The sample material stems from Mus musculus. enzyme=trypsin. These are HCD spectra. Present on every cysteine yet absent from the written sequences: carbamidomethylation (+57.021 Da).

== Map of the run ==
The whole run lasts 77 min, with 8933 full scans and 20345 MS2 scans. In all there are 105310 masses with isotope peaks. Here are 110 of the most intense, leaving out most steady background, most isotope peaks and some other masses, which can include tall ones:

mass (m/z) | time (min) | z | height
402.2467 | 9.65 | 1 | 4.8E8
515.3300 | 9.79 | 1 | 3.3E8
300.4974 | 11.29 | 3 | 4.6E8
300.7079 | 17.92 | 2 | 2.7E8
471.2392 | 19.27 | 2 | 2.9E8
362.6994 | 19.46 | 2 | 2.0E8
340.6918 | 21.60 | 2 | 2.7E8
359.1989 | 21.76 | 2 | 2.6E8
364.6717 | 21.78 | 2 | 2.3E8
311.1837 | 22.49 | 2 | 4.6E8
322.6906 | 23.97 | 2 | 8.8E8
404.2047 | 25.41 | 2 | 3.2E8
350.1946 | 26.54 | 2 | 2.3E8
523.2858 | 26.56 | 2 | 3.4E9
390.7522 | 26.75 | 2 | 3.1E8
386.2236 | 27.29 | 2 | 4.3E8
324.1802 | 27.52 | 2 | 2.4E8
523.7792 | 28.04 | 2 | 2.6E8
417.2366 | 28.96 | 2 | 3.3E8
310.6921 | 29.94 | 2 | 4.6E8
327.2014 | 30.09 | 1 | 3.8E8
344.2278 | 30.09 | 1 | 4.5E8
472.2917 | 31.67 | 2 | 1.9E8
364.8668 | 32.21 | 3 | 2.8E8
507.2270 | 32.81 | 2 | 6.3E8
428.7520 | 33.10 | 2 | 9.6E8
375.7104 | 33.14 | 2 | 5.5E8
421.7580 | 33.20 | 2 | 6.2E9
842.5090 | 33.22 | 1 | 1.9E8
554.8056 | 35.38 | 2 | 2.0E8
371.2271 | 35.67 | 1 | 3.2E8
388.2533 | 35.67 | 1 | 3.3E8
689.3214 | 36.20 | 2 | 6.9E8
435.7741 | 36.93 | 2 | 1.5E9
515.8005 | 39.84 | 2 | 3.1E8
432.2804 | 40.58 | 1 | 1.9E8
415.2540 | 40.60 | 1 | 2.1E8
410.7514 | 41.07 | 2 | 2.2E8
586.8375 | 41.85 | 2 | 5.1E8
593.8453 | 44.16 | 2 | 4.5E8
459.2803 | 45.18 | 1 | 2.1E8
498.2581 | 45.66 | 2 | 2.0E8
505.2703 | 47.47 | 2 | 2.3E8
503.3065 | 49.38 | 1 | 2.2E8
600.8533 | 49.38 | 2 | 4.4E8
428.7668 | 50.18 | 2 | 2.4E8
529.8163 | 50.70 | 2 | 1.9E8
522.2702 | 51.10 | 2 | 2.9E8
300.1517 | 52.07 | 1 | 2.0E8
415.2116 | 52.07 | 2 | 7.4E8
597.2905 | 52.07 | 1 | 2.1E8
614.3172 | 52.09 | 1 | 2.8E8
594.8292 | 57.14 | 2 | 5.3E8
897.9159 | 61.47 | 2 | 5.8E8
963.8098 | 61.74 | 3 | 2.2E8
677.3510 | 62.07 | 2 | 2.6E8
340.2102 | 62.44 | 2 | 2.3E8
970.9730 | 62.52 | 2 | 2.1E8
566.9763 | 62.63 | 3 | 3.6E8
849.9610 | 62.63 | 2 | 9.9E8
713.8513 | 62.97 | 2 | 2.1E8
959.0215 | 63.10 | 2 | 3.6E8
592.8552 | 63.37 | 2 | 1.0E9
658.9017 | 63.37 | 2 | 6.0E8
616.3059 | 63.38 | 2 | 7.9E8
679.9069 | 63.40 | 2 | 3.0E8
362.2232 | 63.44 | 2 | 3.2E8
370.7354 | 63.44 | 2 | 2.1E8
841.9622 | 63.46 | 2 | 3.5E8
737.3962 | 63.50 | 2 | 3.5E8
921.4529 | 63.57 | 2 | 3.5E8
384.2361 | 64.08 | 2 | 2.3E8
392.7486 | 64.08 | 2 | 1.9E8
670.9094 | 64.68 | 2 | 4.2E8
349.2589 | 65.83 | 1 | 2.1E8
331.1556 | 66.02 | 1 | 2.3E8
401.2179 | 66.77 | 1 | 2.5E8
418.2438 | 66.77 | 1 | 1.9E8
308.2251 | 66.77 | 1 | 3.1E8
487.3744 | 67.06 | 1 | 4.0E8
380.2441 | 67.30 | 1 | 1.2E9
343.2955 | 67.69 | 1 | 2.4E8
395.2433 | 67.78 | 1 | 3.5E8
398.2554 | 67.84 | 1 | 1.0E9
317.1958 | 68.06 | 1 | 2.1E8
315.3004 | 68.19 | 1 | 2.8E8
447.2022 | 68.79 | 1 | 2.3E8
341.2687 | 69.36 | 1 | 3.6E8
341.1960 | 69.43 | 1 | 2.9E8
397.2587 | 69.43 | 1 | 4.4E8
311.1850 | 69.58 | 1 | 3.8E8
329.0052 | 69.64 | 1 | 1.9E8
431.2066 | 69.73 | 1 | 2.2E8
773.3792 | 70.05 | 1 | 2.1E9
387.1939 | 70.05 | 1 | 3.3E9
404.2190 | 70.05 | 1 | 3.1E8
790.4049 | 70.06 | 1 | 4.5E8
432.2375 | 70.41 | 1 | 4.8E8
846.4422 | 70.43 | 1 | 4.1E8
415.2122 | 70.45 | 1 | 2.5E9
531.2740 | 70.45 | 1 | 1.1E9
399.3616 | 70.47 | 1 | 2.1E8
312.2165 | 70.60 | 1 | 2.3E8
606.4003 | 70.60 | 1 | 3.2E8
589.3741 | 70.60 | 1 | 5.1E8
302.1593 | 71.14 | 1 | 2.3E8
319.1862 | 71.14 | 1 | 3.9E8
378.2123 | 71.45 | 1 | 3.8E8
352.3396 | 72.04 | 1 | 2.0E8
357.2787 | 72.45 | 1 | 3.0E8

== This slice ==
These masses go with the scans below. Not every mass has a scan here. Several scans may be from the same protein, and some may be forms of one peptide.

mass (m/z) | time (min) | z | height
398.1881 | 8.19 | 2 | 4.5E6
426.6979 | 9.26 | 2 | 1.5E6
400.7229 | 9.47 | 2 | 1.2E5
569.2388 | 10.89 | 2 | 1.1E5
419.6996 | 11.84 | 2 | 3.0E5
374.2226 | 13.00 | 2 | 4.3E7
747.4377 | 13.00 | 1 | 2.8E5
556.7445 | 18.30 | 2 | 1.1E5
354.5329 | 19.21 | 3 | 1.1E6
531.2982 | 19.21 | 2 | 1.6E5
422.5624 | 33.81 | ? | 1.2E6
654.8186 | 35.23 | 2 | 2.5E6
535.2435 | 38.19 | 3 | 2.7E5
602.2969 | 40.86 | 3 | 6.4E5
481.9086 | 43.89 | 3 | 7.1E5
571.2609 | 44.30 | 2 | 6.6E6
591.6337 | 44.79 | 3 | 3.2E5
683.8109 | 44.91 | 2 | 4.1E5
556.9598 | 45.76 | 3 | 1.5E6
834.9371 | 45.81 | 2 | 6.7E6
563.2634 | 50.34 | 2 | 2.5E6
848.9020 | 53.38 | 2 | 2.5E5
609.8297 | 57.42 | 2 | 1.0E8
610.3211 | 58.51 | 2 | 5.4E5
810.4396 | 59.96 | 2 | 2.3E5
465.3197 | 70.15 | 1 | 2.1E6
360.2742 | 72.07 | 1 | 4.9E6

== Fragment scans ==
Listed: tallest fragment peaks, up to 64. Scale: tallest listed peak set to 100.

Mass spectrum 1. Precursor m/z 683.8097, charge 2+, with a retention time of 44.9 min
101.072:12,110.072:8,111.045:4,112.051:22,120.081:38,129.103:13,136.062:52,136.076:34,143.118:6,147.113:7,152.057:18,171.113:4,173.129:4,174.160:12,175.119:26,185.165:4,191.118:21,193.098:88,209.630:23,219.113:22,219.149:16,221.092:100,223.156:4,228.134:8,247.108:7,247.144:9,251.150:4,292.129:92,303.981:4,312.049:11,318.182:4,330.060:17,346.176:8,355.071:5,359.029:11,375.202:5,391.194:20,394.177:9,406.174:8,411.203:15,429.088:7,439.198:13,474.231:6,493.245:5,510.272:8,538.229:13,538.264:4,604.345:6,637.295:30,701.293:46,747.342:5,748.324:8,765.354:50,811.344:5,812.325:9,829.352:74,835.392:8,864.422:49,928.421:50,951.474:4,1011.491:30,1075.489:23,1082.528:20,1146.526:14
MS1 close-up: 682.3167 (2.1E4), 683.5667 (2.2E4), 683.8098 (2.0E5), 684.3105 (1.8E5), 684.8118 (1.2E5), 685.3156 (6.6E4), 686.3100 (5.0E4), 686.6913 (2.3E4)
Peak annotations: 175.12 -> y1 +R | 391.19 -> y3 +SE | 538.23 -> y4 +M[+15.9949] | 701.29 -> y5 +Y | 829.35 -> y6 +Q | 928.42 -> y7 +V | 1075.49 -> y8 +F | 1146.53 -> y9 +A | 221.09 -> b2 +GY | 292.13 -> b3 +A | 439.20 -> b4 +F | 538.26 -> b5 +V | 474.23 -> y4-CH4SO | 637.30 -> y5-CH4SO | 765.35 -> y6-CH4SO | 811.34 -> y6-H2O | 812.33 -> y6-NH3 | 406.17 -> y6-H2O++ | 864.42 -> y7-CH4SO | 1011.49 -> y8-CH4SO | 1082.53 -> y9-CH4SO | 193.10 -> a2 | 411.20 -> a4 | 510.27 -> a5 | 191.12 -> internal AF-CO | 219.11 -> internal AF | 219.15 -> internal FV-CO | 228.13 -> internal VQ | 247.14 -> internal FV | 318.18 -> internal AFV | 375.20 -> internal FVQ | 101.07 -> imm(Q) | 120.08 -> imm(F) | 136.08 -> imm(Y)
Putative peptide: GYAFVQYM[+15.9949]SER
How sure: 99%
Other candidates: none found

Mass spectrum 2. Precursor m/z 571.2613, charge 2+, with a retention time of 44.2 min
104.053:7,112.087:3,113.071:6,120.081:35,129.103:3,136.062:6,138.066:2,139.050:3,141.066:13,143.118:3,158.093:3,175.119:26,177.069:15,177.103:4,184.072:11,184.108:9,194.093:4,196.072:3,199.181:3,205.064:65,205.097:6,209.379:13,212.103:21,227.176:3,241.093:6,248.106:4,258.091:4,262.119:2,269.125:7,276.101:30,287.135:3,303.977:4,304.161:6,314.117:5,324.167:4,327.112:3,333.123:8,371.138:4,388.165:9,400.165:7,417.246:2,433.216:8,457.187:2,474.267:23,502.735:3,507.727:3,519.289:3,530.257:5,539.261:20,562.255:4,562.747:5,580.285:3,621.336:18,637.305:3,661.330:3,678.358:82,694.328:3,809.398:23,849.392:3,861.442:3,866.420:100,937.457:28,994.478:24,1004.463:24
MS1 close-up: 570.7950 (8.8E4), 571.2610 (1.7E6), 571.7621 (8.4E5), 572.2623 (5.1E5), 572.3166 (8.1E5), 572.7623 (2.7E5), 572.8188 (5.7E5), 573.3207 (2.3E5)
Peak annotations: 175.12 -> y1 +R | 304.16 -> y2 +E | 417.25 -> y3 +L | 474.27 -> y4 +G | 621.34 -> y5 +F | 678.36 -> y6 +G | 809.40 -> y7 +M | 866.42 -> y8 +G | 937.46 -> y9 +A | 994.48 -> y10 +G | 205.06 -> b2 +M[+15.9949]G | 276.10 -> b3 +A | 333.12 -> b4 +G | 158.09 -> y1-NH3 | 287.14 -> y2-NH3 | 661.33 -> y6-NH3 | 849.39 -> y8-NH3 | 141.07 -> b2-CH4SO | 212.10 -> b3-CH4SO | 258.09 -> b3-H2O | 269.13 -> b4-CH4SO | 400.17 -> b5-CH4SO | 457.19 -> b6-CH4SO | 177.07 -> a2 | 248.11 -> a3 | 539.26 -> precursor-CH4SO++ | 562.26 -> precursor-H2O++ | 562.75 -> precursor-NH3++ | 177.10 -> internal GF-CO | 205.10 -> internal GF | 262.12 -> internal GFG | 104.05 -> imm(M) | 112.09 -> imm(R-NH3) | 120.08 -> imm(F)
Putative peptide: M[+15.9949]GAGMGFGLER
How sure: 99%
Other candidates: none found

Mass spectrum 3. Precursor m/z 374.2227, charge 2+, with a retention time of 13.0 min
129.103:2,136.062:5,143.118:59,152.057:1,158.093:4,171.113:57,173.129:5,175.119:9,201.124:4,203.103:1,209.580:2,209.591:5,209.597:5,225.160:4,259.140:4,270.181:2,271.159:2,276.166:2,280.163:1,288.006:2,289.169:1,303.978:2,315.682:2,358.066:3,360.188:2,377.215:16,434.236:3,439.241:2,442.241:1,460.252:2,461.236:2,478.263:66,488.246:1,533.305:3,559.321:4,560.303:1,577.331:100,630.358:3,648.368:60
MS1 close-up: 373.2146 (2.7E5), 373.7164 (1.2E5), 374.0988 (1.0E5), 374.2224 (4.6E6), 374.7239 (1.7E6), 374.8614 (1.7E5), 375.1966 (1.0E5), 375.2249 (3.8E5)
Peak annotations: 175.12 -> y1 +R | 276.17 -> y2 +T | 377.22 -> y3 +T | 478.26 -> y4 +T | 577.33 -> y5 +V | 289.17 -> y5++ | 648.37 -> y6 +A | 171.11 -> b2 +VA | 270.18 -> b3 +V | 158.09 -> y1-NH3 | 259.14 -> y2-NH3 | 360.19 -> y3-NH3 | 460.25 -> y4-H2O | 461.24 -> y4-NH3 | 559.32 -> y5-H2O | 560.30 -> y5-NH3 | 280.16 -> y5-H2O++ | 630.36 -> y6-H2O | 315.68 -> y6-H2O++ | 143.12 -> a2 | 173.13 -> internal VT-CO | 201.12 -> internal VT | 203.10 -> internal TT
Putative peptide: VAVTTTR
How sure: 99%
Other candidates: none found

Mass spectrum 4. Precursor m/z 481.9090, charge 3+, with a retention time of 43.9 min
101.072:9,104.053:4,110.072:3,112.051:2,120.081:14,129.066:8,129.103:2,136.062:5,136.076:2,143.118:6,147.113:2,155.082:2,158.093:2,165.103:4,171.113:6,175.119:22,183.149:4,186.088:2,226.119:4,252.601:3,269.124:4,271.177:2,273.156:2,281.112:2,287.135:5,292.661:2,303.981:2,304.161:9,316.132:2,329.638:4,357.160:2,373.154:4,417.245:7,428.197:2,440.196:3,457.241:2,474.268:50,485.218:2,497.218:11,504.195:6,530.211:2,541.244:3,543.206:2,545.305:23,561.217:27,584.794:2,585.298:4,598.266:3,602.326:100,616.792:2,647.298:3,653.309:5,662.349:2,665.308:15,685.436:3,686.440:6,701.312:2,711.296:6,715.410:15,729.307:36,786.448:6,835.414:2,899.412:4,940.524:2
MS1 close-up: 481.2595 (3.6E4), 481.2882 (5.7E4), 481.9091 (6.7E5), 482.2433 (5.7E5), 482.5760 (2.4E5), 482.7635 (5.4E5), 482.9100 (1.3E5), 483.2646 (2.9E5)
Peak annotations: 175.12 -> y1 +R | 304.16 -> y2 +E | 417.25 -> y3 +I | 474.27 -> y4 +G | 545.31 -> y5 +A | 273.16 -> y5++ | 602.33 -> y6 +G | 715.41 -> y7 +L | 786.45 -> y8 +A | 940.52 -> y10 +GP | 373.15 -> b4 | 504.20 -> b5 +M | 561.22 -> b6 +G | 729.31 -> b8 +PA | 899.41 -> b10 +LG | 158.09 -> y1-NH3 | 287.14 -> y2-NH3 | 457.24 -> y4-NH3 | 585.30 -> y6-NH3 | 292.66 -> y6-H2O++ | 440.20 -> b5-CH4SO | 497.22 -> b6-CH4SO | 543.21 -> b6-H2O | 665.31 -> b8-CH4SO | 711.30 -> b8-H2O | 835.41 -> b10-CH4SO | 701.31 -> a8 | 101.07 -> internal GA-CO | 129.07 -> internal GA | 143.12 -> internal LG-CO | 155.08 -> internal GP | 171.11 -> internal LG | 186.09 -> internal GAG | 226.12 -> internal GPA | 357.16 -> internal GPAM | 104.05 -> imm(M)
Putative peptide: M[+15.9949]GPAMGPALGAGIER
How sure: 50%
Other candidates: MGPAM[+15.9949]GPALGAGIER 50%

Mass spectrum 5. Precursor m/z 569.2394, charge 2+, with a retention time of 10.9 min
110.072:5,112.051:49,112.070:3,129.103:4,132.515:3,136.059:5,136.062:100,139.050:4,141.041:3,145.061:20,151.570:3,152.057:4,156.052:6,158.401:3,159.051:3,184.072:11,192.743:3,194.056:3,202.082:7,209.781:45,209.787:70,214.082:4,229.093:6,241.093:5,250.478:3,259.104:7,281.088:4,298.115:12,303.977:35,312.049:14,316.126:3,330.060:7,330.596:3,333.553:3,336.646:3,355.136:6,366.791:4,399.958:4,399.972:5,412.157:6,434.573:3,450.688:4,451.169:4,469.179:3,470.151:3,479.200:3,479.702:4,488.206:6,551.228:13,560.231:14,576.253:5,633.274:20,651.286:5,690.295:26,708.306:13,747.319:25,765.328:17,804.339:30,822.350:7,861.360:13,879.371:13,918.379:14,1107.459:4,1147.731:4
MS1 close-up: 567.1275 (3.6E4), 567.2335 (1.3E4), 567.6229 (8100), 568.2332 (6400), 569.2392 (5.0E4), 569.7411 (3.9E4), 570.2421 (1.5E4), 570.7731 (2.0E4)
Peak annotations: 651.29 -> y6 | 708.31 -> y7 +G | 765.33 -> y8 +G | 822.35 -> y9 +G | 879.37 -> y10 +G | 145.06 -> b2 +SG | 202.08 -> b3 +G | 259.10 -> b4 +G | 316.13 -> b5 +G | 576.25 -> y5-H2O | 633.27 -> y6-H2O | 690.30 -> y7-H2O | 747.32 -> y8-H2O | 804.34 -> y9-H2O | 861.36 -> y10-H2O | 918.38 -> y11-H2O | 488.21 -> y12-H2O++ | 184.07 -> b3-H2O | 241.09 -> b4-H2O | 298.12 -> b5-H2O | 355.14 -> b6-H2O | 412.16 -> b7-H2O | 469.18 -> b8-H2O | 560.23 -> precursor-H2O++ | 229.09 -> internal GGGG
Putative peptide: SGGGGGGGGSW[+31.9898]GGR
How sure: 80%
Other candidates: none found

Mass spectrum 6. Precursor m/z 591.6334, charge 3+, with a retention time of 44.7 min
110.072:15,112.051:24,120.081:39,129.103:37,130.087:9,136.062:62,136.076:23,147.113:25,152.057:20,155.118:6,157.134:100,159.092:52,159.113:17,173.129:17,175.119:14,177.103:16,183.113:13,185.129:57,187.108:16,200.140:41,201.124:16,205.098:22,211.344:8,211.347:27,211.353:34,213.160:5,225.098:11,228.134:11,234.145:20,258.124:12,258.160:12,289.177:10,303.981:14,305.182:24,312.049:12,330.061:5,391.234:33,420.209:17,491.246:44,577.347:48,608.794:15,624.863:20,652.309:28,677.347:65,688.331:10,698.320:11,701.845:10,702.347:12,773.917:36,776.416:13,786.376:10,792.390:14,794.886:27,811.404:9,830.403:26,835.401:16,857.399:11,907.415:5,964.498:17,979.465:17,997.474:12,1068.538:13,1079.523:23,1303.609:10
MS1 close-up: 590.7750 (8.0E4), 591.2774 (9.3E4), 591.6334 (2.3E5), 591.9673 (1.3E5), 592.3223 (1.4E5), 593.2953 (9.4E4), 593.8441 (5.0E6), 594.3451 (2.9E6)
Peak annotations: 147.11 -> y1 +K | 234.15 -> y2 +S | 305.18 -> y3 +A | 420.21 -> y4 +D | 491.25 -> y5 +A | 677.35 -> y7 +SV | 776.42 -> y8 +V | 964.50 -> y10 +ST | 1079.52 -> y11 +D | 608.79 -> y12++ +H | 1303.61 -> y13 +S | 652.31 -> y13++ | 701.85 -> y14++ +V | 794.89 -> y15++ +W | 830.40 -> y16++ +A | 185.13 -> b2 +LA | 997.47 -> b9 | 129.10 -> y1-H2O | 130.09 -> y1-NH3 | 786.38 -> y15-NH3++ | 979.47 -> b9-H2O | 157.13 -> a2 | 159.11 -> internal VS-CO | 173.13 -> internal TV-CO | 183.11 -> internal TV-H2O | 187.11 -> internal VS | 201.12 -> internal TV | 225.10 -> internal SH | 258.12 -> internal AW | 110.07 -> imm(H) | 159.09 -> imm(W) | 702.35 -> y14++ 13C
Putative peptide: LAWVSHDSTVSVADASK
How sure: 99%
Other candidates: none found

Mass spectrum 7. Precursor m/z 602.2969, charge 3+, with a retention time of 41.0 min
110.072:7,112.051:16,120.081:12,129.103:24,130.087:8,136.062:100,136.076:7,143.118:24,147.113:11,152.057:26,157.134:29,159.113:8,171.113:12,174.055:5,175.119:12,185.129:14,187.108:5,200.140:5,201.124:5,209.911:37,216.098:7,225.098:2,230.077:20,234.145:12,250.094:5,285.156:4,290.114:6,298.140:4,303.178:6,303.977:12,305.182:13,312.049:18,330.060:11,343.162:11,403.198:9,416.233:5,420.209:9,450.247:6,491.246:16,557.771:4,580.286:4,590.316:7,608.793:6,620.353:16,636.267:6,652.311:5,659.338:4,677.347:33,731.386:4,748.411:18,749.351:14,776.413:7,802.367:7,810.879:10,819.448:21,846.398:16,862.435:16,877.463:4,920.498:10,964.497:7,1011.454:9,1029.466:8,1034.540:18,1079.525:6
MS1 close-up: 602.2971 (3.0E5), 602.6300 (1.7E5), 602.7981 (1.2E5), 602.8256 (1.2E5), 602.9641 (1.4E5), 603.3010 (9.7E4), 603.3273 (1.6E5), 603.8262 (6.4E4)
Against scan 6, this peptide measures about 31.99 Da heavier. The peaks in common include that scan's y4, y5, y7, y8, y10, y11, y12++ and y13++. Shifted by that mass, divided by the ion's charge: that scan's b9 to 1029.47, y15++ to 810.88, y16++ to 846.40.
Peak annotations: 147.11 -> y1 +K | 234.15 -> y2 +S | 305.18 -> y3 +A | 420.21 -> y4 +D | 491.25 -> y5 +A | 590.32 -> y6 +V | 677.35 -> y7 +S | 776.41 -> y8 +V | 877.46 -> y9 +T | 964.50 -> y10 +S | 1079.53 -> y11 +D | 608.79 -> y12++ +H | 652.31 -> y13++ +S | 810.88 -> y15++ +W[+31.9898]V | 846.40 -> y16++ +A | 185.13 -> b2 +LA | 403.20 -> b3 +W[+31.9898] | 1029.47 -> b9 | 129.10 -> y1-H2O | 130.09 -> y1-NH3 | 659.34 -> y7-H2O | 802.37 -> y15-NH3++ | 1011.45 -> b9-H2O | 157.13 -> a2 | 110.07 -> imm(H)
Putative peptide: LAW[+31.9898]VSHDSTVSVADASK
How sure: 90%
Other candidates: none found

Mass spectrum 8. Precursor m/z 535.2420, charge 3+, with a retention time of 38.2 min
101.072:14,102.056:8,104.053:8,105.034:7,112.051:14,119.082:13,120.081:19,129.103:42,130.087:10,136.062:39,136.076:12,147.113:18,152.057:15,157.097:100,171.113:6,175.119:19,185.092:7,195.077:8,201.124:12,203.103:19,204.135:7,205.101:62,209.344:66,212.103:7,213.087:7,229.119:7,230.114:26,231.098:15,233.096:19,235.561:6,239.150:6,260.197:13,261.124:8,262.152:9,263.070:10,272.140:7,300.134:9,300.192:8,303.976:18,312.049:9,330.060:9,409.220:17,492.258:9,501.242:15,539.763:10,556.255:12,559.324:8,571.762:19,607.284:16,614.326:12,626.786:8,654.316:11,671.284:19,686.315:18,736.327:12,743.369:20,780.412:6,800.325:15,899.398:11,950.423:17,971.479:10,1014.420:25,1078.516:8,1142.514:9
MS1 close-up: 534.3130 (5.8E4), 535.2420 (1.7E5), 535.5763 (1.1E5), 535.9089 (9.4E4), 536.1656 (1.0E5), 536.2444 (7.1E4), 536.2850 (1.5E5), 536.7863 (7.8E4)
Peak annotations: 175.12 -> y1 +R | 262.15 -> y2 +S | 409.22 -> y3 +F | 556.26 -> y4 +M[+15.9949] | 671.28 -> y5 +D | 800.33 -> y6 +E | 899.40 -> y7 +V | 1014.42 -> y8 +D | 1142.51 -> y9 +K | 571.76 -> y9++ | 686.32 -> y11++ +TQ | 233.10 -> b2 +TM | 492.26 -> y4-CH4SO | 607.28 -> y5-CH4SO | 736.33 -> y6-CH4SO | 950.42 -> y8-CH4SO | 1078.52 -> y9-CH4SO | 539.76 -> y9-CH4SO++ | 626.79 -> y10-H2O++ | 654.32 -> y11-CH4SO++ | 205.10 -> a2 | 101.07 -> imm(Q) | 102.06 -> imm(E) | 104.05 -> imm(M) | 120.08 -> imm(F)
Putative peptide: TMTQKDVEDM[+15.9949]FSR
How sure: 99%
Other candidates: none found

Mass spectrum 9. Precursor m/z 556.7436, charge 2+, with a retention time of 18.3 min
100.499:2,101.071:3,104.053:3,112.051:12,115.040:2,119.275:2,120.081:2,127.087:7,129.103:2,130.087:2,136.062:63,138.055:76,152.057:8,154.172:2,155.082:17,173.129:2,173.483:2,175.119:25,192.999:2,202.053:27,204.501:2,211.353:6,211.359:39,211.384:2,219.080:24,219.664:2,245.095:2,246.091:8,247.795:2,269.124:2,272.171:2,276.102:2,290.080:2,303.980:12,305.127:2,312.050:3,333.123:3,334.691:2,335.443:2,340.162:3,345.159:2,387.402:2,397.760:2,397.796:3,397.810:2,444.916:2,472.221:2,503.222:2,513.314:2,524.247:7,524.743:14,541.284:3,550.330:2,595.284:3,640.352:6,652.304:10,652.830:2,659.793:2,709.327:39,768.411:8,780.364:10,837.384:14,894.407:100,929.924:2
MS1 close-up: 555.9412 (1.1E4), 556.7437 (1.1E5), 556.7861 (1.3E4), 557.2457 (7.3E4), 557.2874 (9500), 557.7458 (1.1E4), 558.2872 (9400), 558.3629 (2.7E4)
Peak annotations: 175.12 -> y1 +R | 524.25 -> y4 +SFD | 595.28 -> y5 +A | 652.30 -> y6 +G | 709.33 -> y7 +G | 780.36 -> y8 +A | 837.38 -> y9 +G | 894.41 -> y10 +G | 219.08 -> b2 +AM[+15.9949] | 276.10 -> b3 +G | 333.12 -> b4 +G | 155.08 -> b2-CH4SO | 269.12 -> b4-CH4SO | 340.16 -> b5-CH4SO | 305.13 -> a4 | 524.74 -> precursor-CH4SO++ | 104.05 -> imm(M) | 120.08 -> imm(F)
Putative peptide: AM[+15.9949]GGAGGASFDR
How sure: 99%
Other candidates: none found

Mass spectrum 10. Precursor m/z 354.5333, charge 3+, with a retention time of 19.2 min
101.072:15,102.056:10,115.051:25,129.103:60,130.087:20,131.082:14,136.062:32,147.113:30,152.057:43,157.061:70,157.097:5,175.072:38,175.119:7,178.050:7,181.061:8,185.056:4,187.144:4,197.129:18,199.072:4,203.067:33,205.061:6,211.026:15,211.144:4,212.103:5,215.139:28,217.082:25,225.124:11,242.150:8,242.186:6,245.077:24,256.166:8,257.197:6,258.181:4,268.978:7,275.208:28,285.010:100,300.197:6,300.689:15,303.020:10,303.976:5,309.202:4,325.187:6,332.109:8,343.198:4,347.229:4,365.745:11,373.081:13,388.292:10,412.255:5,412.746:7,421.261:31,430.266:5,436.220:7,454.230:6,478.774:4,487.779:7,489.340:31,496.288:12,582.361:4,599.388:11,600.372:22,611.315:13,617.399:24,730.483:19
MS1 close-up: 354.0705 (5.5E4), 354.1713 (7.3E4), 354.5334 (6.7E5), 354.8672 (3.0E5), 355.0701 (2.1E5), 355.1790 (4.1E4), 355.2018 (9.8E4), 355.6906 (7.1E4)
Peak annotations: 147.11 -> y1 +K | 275.21 -> y2 +K | 388.29 -> y3 +I | 489.34 -> y4 +T | 617.40 -> y5 +Q | 309.20 -> y5++ | 730.48 -> y6 +L | 365.75 -> y6++ | 430.27 -> y7++ +E | 487.78 -> y8++ +D | 203.07 -> b2 +SD | 332.11 -> b3 +E | 129.10 -> y1-H2O | 130.09 -> y1-NH3 | 257.20 -> y2-H2O | 258.18 -> y2-NH3 | 599.39 -> y5-H2O | 600.37 -> y5-NH3 | 300.20 -> y5-H2O++ | 300.69 -> y5-NH3++ | 421.26 -> y7-H2O++ | 478.77 -> y8-H2O++ | 185.06 -> b2-H2O | 175.07 -> a2 | 325.19 -> internal LQT-H2O | 343.20 -> internal LQT | 101.07 -> imm(Q) | 102.06 -> imm(E)
Putative peptide: SDELQTIKK
How sure: 99%
Other candidates: none found

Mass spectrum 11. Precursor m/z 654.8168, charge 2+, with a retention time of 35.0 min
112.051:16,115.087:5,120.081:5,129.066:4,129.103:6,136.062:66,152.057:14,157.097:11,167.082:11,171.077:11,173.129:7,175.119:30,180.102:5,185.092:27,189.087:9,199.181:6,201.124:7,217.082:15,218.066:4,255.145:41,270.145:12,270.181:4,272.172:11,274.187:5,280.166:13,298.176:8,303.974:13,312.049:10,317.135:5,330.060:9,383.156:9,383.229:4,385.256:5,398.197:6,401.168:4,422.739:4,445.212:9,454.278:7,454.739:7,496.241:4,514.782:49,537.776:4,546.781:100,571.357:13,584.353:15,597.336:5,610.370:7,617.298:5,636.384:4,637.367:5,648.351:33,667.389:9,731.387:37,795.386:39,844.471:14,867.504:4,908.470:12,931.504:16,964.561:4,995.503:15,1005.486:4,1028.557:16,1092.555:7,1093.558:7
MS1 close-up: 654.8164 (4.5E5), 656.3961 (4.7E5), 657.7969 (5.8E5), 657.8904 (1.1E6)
Peak annotations: 175.12 -> y1 +R | 274.19 -> y2 +V | 648.35 -> y6 | 795.39 -> y7 +M[+15.9949] | 398.20 -> y7++ | 908.47 -> y8 +I | 454.74 -> y8++ | 995.50 -> y9 +S | 1092.56 -> y10 +P | 546.78 -> y10++ | 217.08 -> b2 +TD | 401.17 -> b4 +PS | 584.35 -> y6-CH4SO | 731.39 -> y7-CH4SO | 844.47 -> y8-CH4SO | 422.74 -> y8-CH4SO++ | 931.50 -> y9-CH4SO | 1028.56 -> y10-CH4SO | 514.78 -> y10-CH4SO++ | 537.78 -> y10-H2O++ | 383.16 -> b4-H2O | 496.24 -> b5-H2O | 189.09 -> a2 | 280.17 -> internal PSI-H2O | 298.18 -> internal PSI | 445.21 -> internal PSIM[+15.9949] | 1093.56 -> y10 13C
Putative peptide: TDPSIM[+15.9949]GGM[+15.9949]IVR
How sure: 99%
Other candidates: none found

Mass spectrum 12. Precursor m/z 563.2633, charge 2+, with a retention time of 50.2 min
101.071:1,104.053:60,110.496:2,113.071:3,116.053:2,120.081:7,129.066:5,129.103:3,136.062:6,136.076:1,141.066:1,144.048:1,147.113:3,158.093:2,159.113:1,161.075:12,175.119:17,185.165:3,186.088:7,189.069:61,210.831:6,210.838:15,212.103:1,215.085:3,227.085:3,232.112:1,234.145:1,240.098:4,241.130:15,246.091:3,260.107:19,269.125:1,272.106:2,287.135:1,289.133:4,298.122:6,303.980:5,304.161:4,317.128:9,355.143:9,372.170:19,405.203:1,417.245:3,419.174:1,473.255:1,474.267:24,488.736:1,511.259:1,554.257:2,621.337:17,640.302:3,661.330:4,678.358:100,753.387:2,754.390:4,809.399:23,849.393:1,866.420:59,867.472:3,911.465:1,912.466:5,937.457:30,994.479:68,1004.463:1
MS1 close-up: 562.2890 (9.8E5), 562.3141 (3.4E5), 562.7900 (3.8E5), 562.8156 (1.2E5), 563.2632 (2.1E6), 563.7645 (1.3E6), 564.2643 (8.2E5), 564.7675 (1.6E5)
Compared with scan 2, this peptide measures about 16.00 Da lighter. Shared peaks include scan 2's y3, y4, y5, y6, y7, y8, y9 and y10. Moved by the same mass: scan 2's b2 to 189.07, b3 to 260.11, b4 to 317.13.
Peak annotations: 175.12 -> y1 +R | 304.16 -> y2 +E | 417.25 -> y3 +L | 474.27 -> y4 +G | 621.34 -> y5 +F | 678.36 -> y6 +G | 809.40 -> y7 +M | 405.20 -> y7++ | 866.42 -> y8 +G | 937.46 -> y9 +A | 994.48 -> y10 +G | 189.07 -> b2 +MG | 260.11 -> b3 +A | 317.13 -> b4 +G | 158.09 -> y1-NH3 | 287.14 -> y2-NH3 | 661.33 -> y6-NH3 | 849.39 -> y8-NH3 | 488.74 -> y10-H2O++ | 161.08 -> a2 | 232.11 -> a3 | 289.13 -> a4 | 554.26 -> precursor-H2O++ | 101.07 -> internal GA-CO | 129.07 -> internal GA | 186.09 -> internal GAG | 246.09 -> internal GMG | 104.05 -> imm(M) | 120.08 -> imm(F)
Putative peptide: MGAGMGFGLER
How sure: 99%
Other candidates: none found

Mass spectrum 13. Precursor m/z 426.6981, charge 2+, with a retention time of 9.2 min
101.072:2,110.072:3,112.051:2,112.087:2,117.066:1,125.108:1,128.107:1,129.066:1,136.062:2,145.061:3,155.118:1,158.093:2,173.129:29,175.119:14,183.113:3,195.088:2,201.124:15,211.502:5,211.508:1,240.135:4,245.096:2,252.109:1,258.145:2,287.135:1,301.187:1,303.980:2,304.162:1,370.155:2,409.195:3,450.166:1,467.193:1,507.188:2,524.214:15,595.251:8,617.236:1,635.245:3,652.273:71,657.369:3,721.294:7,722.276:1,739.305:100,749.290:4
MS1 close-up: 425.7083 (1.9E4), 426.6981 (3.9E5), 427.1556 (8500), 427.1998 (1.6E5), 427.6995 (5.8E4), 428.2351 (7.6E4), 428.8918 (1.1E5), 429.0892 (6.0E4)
Peak annotations: 175.12 -> y1 +R | 304.16 -> y2 +E | 467.19 -> y3 +M[+31.9898] | 524.21 -> y4 +G | 595.25 -> y5 +A | 652.27 -> y6 +G | 739.31 -> y7 +S | 370.16 -> y7++ | 201.12 -> b2 +IS | 258.15 -> b3 +G | 158.09 -> y1-NH3 | 287.14 -> y2-NH3 | 450.17 -> y3-NH3 | 507.19 -> y4-NH3 | 635.25 -> y6-NH3 | 721.29 -> y7-H2O | 722.28 -> y7-NH3 | 183.11 -> b2-H2O | 240.14 -> b3-H2O | 173.13 -> a2 | 101.07 -> internal GA-CO | 117.07 -> internal SG-CO | 129.07 -> internal GA | 145.06 -> internal SG | 112.09 -> imm(R-NH3)
Putative peptide: ISGAGM[+31.9898]ER
How sure: 90%
Other candidates: none found

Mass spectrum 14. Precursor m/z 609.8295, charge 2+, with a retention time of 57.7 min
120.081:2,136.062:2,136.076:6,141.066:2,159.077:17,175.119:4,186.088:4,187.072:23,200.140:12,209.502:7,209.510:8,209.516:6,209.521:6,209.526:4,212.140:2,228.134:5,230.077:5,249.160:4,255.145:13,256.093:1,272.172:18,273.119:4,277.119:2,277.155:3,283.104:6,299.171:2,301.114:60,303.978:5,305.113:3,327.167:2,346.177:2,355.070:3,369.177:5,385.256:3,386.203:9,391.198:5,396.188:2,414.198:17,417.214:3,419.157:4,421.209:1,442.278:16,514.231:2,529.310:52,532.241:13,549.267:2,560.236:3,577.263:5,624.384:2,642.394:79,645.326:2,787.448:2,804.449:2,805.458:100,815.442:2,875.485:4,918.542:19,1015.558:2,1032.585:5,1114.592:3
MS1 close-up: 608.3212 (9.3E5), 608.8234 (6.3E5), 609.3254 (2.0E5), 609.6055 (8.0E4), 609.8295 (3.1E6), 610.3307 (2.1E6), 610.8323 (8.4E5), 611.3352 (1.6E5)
Peak annotations: 175.12 -> y1 +R | 272.17 -> y2 +P | 385.26 -> y3 +L | 442.28 -> y4 +G | 529.31 -> y5 +S | 642.39 -> y6 +I | 805.46 -> y7 +Y | 918.54 -> y8 +L | 1032.59 -> y9 +N | 187.07 -> b2 +DA | 301.11 -> b3 +N | 414.20 -> b4 +L | 577.26 -> b5 +Y | 255.15 -> y2-NH3 | 624.38 -> y6-H2O | 787.45 -> y7-H2O | 1015.56 -> y9-NH3 | 283.10 -> b3-H2O | 396.19 -> b4-H2O | 560.24 -> b5-NH3 | 159.08 -> a2 | 273.12 -> a3 | 386.20 -> a4 | 549.27 -> a5 | 186.09 -> internal AN | 200.14 -> internal NL-CO | 228.13 -> internal NL | 249.16 -> internal LY-CO | 277.16 -> internal LY | 299.17 -> internal ANL | 391.20 -> internal NLY | 421.21 -> internal YISG | 136.08 -> imm(Y)
Putative peptide: DANLYISGLPR
How sure: 99%
Other candidates: none found

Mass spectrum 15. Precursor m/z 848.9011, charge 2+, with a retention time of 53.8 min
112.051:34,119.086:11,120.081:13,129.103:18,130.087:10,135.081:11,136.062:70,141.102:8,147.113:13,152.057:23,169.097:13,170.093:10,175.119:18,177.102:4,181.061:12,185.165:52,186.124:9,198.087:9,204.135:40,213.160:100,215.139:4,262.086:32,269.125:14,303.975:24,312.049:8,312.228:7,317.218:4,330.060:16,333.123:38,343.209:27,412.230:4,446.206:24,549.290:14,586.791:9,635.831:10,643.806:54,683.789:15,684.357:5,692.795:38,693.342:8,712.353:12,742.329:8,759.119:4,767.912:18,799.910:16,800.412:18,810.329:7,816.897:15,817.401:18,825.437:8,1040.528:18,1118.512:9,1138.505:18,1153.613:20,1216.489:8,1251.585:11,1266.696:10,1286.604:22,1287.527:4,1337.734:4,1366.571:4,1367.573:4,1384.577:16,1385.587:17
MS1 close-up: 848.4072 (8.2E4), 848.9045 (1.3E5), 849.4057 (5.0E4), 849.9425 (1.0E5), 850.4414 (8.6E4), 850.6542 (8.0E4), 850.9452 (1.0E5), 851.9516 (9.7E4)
Peak annotations: 175.12 -> y1 +R | 343.21 -> y3 +PA | 810.33 -> y6 +YHS[+79.9663] | 1138.51 -> y9 +SQL | 1251.59 -> y10 +L | 262.09 -> b2 +NM[+15.9949] | 333.12 -> b3 +A | 446.21 -> b4 +L | 412.23 -> y4-H3PO4 | 549.29 -> y5-H3PO4 | 712.35 -> y6-H3PO4 | 825.44 -> y7-H3PO4 | 1040.53 -> y9-H3PO4 | 1153.61 -> y10-H3PO4 | 1266.70 -> y11-H3PO4 | 1337.73 -> y12-H3PO4 | 198.09 -> b2-CH4SO | 269.13 -> b3-CH4SO | 799.91 -> precursor-H3PO4++ | 816.90 -> precursor-CH4SO++ | 800.41 -> precursor-H3PO4++ 13C | 817.40 -> precursor-CH4SO++ 13C
Putative peptide: NM[+15.9949]ALLSQLYHS[+79.9663]PAR
How sure: 99%
Other candidates: none found

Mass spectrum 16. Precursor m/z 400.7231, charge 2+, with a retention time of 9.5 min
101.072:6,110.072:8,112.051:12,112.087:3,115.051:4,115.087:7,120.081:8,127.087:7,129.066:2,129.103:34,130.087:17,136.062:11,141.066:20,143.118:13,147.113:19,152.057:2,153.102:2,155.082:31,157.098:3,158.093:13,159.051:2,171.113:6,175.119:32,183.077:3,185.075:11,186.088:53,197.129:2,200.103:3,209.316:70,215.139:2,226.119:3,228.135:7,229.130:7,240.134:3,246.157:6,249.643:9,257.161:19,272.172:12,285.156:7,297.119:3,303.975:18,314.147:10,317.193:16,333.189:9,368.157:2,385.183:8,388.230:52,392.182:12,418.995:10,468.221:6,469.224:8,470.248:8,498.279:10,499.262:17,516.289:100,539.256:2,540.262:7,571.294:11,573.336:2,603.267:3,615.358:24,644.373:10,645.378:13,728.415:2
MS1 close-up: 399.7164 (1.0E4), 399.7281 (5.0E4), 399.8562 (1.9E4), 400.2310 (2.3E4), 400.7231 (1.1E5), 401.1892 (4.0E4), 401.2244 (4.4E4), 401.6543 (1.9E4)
Peak annotations: 175.12 -> y1 +R | 246.16 -> y2 +A | 317.19 -> y3 +A | 388.23 -> y4 +A | 516.29 -> y5 +Q | 615.36 -> y6 +V | 115.05 -> b2 +GG | 186.09 -> b3 +A | 285.16 -> b4 +V | 229.13 -> y2-NH3 | 499.26 -> y5-NH3 | 158.09 -> a3 | 257.16 -> a4 | 228.14 -> internal GAV | 101.07 -> imm(Q) | 112.09 -> imm(R-NH3)
Putative peptide: GGAVQAAAR
How sure: 99%
Other candidates: none found

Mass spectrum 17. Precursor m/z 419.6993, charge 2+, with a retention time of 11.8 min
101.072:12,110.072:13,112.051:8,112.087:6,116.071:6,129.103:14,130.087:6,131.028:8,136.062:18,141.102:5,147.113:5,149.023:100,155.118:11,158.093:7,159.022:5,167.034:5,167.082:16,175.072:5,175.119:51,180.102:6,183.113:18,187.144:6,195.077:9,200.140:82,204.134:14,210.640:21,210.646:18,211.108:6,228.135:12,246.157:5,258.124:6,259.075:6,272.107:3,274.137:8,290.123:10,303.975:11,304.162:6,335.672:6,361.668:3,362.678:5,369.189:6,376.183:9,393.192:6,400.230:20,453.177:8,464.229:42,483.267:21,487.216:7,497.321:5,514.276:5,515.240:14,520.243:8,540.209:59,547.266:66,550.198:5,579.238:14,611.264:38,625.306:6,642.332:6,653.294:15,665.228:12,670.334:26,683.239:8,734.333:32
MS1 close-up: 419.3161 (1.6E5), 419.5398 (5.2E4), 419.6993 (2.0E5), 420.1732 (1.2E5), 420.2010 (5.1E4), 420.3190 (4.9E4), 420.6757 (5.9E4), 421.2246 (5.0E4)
Peak annotations: 175.12 -> y1 +R | 246.16 -> y2 +A | 393.19 -> y3 +M[+15.9949] | 464.23 -> y4 +A | 611.26 -> y5 +M[+15.9949] | 362.68 -> y6++ +L | 228.14 -> b2 +NL | 158.09 -> y1-NH3 | 400.23 -> y4-CH4SO | 547.27 -> y5-CH4SO | 211.11 -> b2-NH3 | 200.14 -> a2 | 112.09 -> imm(R-NH3)
Putative peptide: NLM[+15.9949]AM[+15.9949]AR
How sure: 99%
Other candidates: none found

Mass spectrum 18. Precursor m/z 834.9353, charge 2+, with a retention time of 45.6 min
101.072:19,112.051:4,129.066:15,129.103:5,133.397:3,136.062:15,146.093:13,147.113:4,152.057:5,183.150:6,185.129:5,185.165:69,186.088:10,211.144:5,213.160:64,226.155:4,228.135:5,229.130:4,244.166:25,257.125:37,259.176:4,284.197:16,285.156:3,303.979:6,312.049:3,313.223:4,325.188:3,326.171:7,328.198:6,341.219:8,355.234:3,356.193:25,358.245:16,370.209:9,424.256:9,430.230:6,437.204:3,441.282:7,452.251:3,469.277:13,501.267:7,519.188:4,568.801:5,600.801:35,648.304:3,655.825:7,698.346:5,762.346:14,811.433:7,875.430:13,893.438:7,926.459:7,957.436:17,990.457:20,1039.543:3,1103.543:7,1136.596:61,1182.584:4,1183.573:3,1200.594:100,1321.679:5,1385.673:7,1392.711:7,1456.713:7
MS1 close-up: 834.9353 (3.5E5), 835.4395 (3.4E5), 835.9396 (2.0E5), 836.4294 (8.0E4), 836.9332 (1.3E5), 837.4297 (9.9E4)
Peak annotations: 147.11 -> y1 +K | 244.17 -> y2 +P | 430.23 -> y4 +GE | 501.27 -> y5 +A | 648.30 -> y6 +M[+15.9949] | 762.35 -> y7 +N | 875.43 -> y8 +I | 990.46 -> y9 +D | 1103.54 -> y10 +L | 1200.59 -> y11 +P | 600.80 -> y11++ | 1385.67 -> y13 +GQ | 1456.71 -> y14 +A | 213.16 -> b2 +VI | 284.20 -> b3 +A | 341.22 -> b4 +G | 469.28 -> b5 +Q | 129.10 -> y1-H2O | 226.16 -> y2-H2O | 698.35 -> y7-CH4SO | 811.43 -> y8-CH4SO | 926.46 -> y9-CH4SO | 1039.54 -> y10-CH4SO | 1136.60 -> y11-CH4SO | 1182.58 -> y11-H2O | 1183.57 -> y11-NH3 | 568.80 -> y11-CH4SO++ | 655.83 -> y12-H2O++ | 1321.68 -> y13-CH4SO | 1392.71 -> y14-CH4SO | 452.25 -> b5-NH3 | 185.17 -> a2 | 313.22 -> a4 | 441.28 -> a5 | 129.07 -> internal AG | 183.15 -> internal PL-CO | 185.13 -> internal IA | 186.09 -> internal GQ | 211.14 -> internal PL | 228.14 -> internal IN | 257.13 -> internal AGQ | 326.17 -> internal PLD | 370.21 -> internal IAGQ | 101.07 -> imm(Q)
Putative peptide: VIAGQPLDINM[+15.9949]AGEPK
How sure: 99%
Other candidates: none found

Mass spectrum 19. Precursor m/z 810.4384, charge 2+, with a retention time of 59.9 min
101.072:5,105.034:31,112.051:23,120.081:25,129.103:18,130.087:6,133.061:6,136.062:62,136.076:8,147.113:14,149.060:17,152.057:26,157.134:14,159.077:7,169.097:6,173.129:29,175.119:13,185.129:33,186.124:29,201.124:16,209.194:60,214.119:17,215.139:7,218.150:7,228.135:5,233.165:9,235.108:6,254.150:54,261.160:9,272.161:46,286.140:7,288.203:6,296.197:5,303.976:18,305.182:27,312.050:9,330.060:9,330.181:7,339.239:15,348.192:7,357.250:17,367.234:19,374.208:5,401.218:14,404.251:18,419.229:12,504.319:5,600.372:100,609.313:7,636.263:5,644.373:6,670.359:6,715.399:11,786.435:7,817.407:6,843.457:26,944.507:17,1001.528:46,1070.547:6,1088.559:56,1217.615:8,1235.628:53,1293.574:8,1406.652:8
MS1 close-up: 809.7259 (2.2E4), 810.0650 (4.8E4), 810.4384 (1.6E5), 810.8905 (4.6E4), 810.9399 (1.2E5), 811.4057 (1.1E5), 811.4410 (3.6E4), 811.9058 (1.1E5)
Peak annotations: 147.11 -> y1 +K | 218.15 -> y2 +A | 305.18 -> y3 +S | 404.25 -> y4 +V | 600.37 -> y6 +PV | 715.40 -> y7 +D | 786.44 -> y8 +A | 843.46 -> y9 +G | 944.51 -> y10 +T | 1001.53 -> y11 +G | 1088.56 -> y12 +S | 1235.63 -> y13 +F | 185.13 -> b2 +LA | 272.16 -> b3 +S | 129.10 -> y1-H2O | 130.09 -> y1-NH3 | 201.12 -> y2-NH3 | 1070.55 -> y12-H2O | 1217.62 -> y13-H2O | 609.31 -> y13-H2O++ | 254.15 -> b3-H2O | 367.23 -> b4-H2O | 157.13 -> a2 | 159.08 -> internal AS | 233.17 -> internal IF-CO | 235.11 -> internal FS | 261.16 -> internal IF | 296.20 -> internal PVV | 330.18 -> internal SIF-H2O | 348.19 -> internal SIF | 419.23 -> internal ASIF | 120.08 -> imm(F)
Putative peptide: LASIFSGTGADPVVSAK
How sure: 99%
Other candidates: none found

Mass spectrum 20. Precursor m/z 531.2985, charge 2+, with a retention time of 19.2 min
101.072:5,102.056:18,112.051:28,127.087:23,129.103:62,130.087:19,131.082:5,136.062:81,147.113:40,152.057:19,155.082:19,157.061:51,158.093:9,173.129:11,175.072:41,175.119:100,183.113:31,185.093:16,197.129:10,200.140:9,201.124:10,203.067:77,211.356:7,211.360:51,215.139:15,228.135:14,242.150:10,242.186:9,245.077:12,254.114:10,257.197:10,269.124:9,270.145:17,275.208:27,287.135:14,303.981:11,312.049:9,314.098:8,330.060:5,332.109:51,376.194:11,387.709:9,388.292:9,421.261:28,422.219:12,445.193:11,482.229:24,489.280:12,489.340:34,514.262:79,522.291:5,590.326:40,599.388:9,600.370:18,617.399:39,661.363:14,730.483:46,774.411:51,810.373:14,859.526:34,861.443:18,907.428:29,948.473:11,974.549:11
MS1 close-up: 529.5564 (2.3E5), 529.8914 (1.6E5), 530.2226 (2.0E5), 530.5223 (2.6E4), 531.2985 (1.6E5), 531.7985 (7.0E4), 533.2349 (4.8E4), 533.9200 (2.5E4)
The same neutral mass as scan 10, in a different charge state and at about the same time. Recurring here: scan 10's b2, b3, y1, y2, y3, y4, y5 and y6.
Peak annotations: 147.11 -> y1 +K | 275.21 -> y2 +K | 388.29 -> y3 +I | 489.34 -> y4 +T | 617.40 -> y5 +Q | 730.48 -> y6 +L | 859.53 -> y7 +E | 974.55 -> y8 +D | 203.07 -> b2 +SD | 332.11 -> b3 +E | 445.19 -> b4 +L | 129.10 -> y1-H2O | 130.09 -> y1-NH3 | 257.20 -> y2-H2O | 599.39 -> y5-H2O | 600.37 -> y5-NH3 | 421.26 -> y7-H2O++ | 314.10 -> b3-H2O | 175.07 -> a2 | 522.29 -> precursor-H2O++ | 101.07 -> imm(Q) | 102.06 -> imm(E)
Putative peptide: SDELQTIKK
How sure: 99%
Other candidates: none found

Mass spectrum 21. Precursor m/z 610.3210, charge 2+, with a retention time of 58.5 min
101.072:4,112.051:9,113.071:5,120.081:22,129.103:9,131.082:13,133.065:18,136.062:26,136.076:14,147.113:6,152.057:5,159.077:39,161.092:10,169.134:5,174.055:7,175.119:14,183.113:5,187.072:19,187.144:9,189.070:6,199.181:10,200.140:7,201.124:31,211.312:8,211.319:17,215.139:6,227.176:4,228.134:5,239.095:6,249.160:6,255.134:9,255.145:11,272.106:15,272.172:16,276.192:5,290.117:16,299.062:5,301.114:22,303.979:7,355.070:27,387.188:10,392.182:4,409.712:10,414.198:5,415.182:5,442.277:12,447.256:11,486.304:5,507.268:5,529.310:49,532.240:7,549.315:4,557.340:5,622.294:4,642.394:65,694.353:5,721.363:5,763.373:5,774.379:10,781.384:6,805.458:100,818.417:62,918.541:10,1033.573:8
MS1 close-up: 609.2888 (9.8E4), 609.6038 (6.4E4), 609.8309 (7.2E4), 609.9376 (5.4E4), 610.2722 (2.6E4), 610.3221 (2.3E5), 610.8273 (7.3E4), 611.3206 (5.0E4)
Relative to scan 14, the neutral mass is about 0.98 Da heavier. Shared peaks include that scan's b2, y1, y2, y4, y5, y6, y7 and y8. Shifted by that mass: scan 14's b4 to 415.18, y9 to 1033.57.
Peak annotations: 175.12 -> y1 +R | 272.17 -> y2 +P | 442.28 -> y4 +GL | 529.31 -> y5 +S | 642.39 -> y6 +I | 805.46 -> y7 +Y | 918.54 -> y8 +L | 1033.57 -> y9 +N[+0.9840] | 187.07 -> b2 +DA | 415.18 -> b4 +N[+0.9840]L | 255.15 -> y2-NH3 | 159.08 -> a2 | 387.19 -> a4 | 183.11 -> internal IS-H2O | 201.12 -> internal IS | 392.18 -> internal N[+0.9840]LY | 136.08 -> imm(Y)
Putative peptide: DAN[+0.9840]LYISGLPR
How sure: 90%
Other candidates: DANLYISGLPR picked at isotope +1 5%

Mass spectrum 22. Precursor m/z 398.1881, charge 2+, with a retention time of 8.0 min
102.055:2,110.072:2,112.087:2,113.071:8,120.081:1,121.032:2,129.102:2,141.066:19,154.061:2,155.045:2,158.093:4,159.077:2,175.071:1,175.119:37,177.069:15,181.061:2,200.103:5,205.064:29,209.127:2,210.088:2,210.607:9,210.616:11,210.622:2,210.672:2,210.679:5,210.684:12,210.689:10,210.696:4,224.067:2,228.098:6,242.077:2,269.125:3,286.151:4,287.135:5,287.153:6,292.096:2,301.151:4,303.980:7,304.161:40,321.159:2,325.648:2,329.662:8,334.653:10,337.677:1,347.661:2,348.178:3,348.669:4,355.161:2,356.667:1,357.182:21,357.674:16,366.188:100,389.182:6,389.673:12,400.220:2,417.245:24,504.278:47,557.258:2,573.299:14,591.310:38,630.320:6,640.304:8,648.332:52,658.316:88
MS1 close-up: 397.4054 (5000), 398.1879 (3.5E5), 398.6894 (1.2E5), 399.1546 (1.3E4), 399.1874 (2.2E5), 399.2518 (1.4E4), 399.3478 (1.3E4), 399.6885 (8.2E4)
Peak annotations: 175.12 -> y1 +R | 304.16 -> y2 +E | 417.25 -> y3 +I | 504.28 -> y4 +S | 591.31 -> y5 +S | 648.33 -> y6 +G | 205.06 -> b2 +M[+15.9949]G | 292.10 -> b3 +S | 158.09 -> y1-NH3 | 286.15 -> y2-H2O | 287.14 -> y2-NH3 | 400.22 -> y3-NH3 | 573.30 -> y5-H2O | 287.15 -> y5-H2O++ | 630.32 -> y6-H2O | 141.07 -> b2-CH4SO | 228.10 -> b3-CH4SO | 557.26 -> b6-CH4SO | 177.07 -> a2 | 366.19 -> precursor-CH4SO++ | 389.18 -> precursor-H2O++ | 389.67 -> precursor-NH3++ | 175.07 -> internal SS | 102.06 -> imm(E) | 112.09 -> imm(R-NH3)
Putative peptide: M[+15.9949]GSSIER
How sure: 98%
Other candidates: none found

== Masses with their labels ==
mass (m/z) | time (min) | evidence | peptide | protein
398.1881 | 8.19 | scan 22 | M[+15.9949]GSSIER | Hnrnpm
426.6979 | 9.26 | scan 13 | ISGAGM[+31.9898]ER | Hnrnpm
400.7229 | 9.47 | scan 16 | GGAVQAAAR | Alyref
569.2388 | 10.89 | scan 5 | SGGGGGGGGSW[+31.9898]GGR (uncertain) | Hnrnpa0, if the peptide is right
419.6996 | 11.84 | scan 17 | NLM[+15.9949]AM[+15.9949]AR | Vat1
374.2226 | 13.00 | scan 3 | VAVTTTR | Ralyl
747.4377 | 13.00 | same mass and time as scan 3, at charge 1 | VAVTTTR | Ralyl
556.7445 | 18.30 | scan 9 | AM[+15.9949]GGAGGASFDR | Hnrnpm
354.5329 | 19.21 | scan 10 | SDELQTIKK | Ralyl
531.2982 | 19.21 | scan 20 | SDELQTIKK | Ralyl
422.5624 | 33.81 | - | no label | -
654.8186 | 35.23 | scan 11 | TDPSIM[+15.9949]GGM[+15.9949]IVR | Atp5po
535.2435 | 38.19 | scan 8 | TMTQKDVEDM[+15.9949]FSR | Elavl1
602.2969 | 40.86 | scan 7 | LAW[+31.9898]VSHDSTVSVADASK | Arpc1a
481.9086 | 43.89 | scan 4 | M[+15.9949]GPAMGPALGAGIER (site uncertain) | Hnrnpm
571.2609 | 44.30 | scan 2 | M[+15.9949]GAGMGFGLER | Hnrnpm
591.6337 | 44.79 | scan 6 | LAWVSHDSTVSVADASK | Arpc1a
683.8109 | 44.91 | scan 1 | GYAFVQYM[+15.9949]SER | Ralyl
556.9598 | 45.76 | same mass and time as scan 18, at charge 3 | VIAGQPLDINM[+15.9949]AGEPK | Ralyl
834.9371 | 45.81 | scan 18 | VIAGQPLDINM[+15.9949]AGEPK | Ralyl
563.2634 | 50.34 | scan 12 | MGAGMGFGLER | Hnrnpm
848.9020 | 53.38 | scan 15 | NM[+15.9949]ALLSQLYHS[+79.9663]PAR | Elavl1
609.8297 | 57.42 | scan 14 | DANLYISGLPR | Elavl1
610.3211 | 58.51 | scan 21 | DAN[+0.9840]LYISGLPR | Elavl1
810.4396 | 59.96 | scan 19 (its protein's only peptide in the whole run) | LASIFSGTGADPVVSAK | Gfra2 (rests on one peptide)
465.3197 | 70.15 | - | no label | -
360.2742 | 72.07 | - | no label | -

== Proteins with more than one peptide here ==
- Scans 1, 3, 10, 18 and 20: 4 peptides of RNA-binding Raly-like protein (Ralyl, Q8BTF8). These scans cover residues 56-66, 79-94, 161-167 and 195-203 of its 293 residues.
- Scans 2, 4, 9, 12, 13 and 22: 5 peptides of Heterogeneous nuclear ribonucleoprotein M (Hnrnpm, Q9D0E1). These scans cover residues 410-417, 449-455, 485-495, 591-605 and 609-620 of its 729 residues.
- Scans 8, 14, 15 and 21: 3 peptides of ELAV-like protein 1 (Elavl1, P70372). These scans cover residues 105-128 and 192-205 of its 326 residues.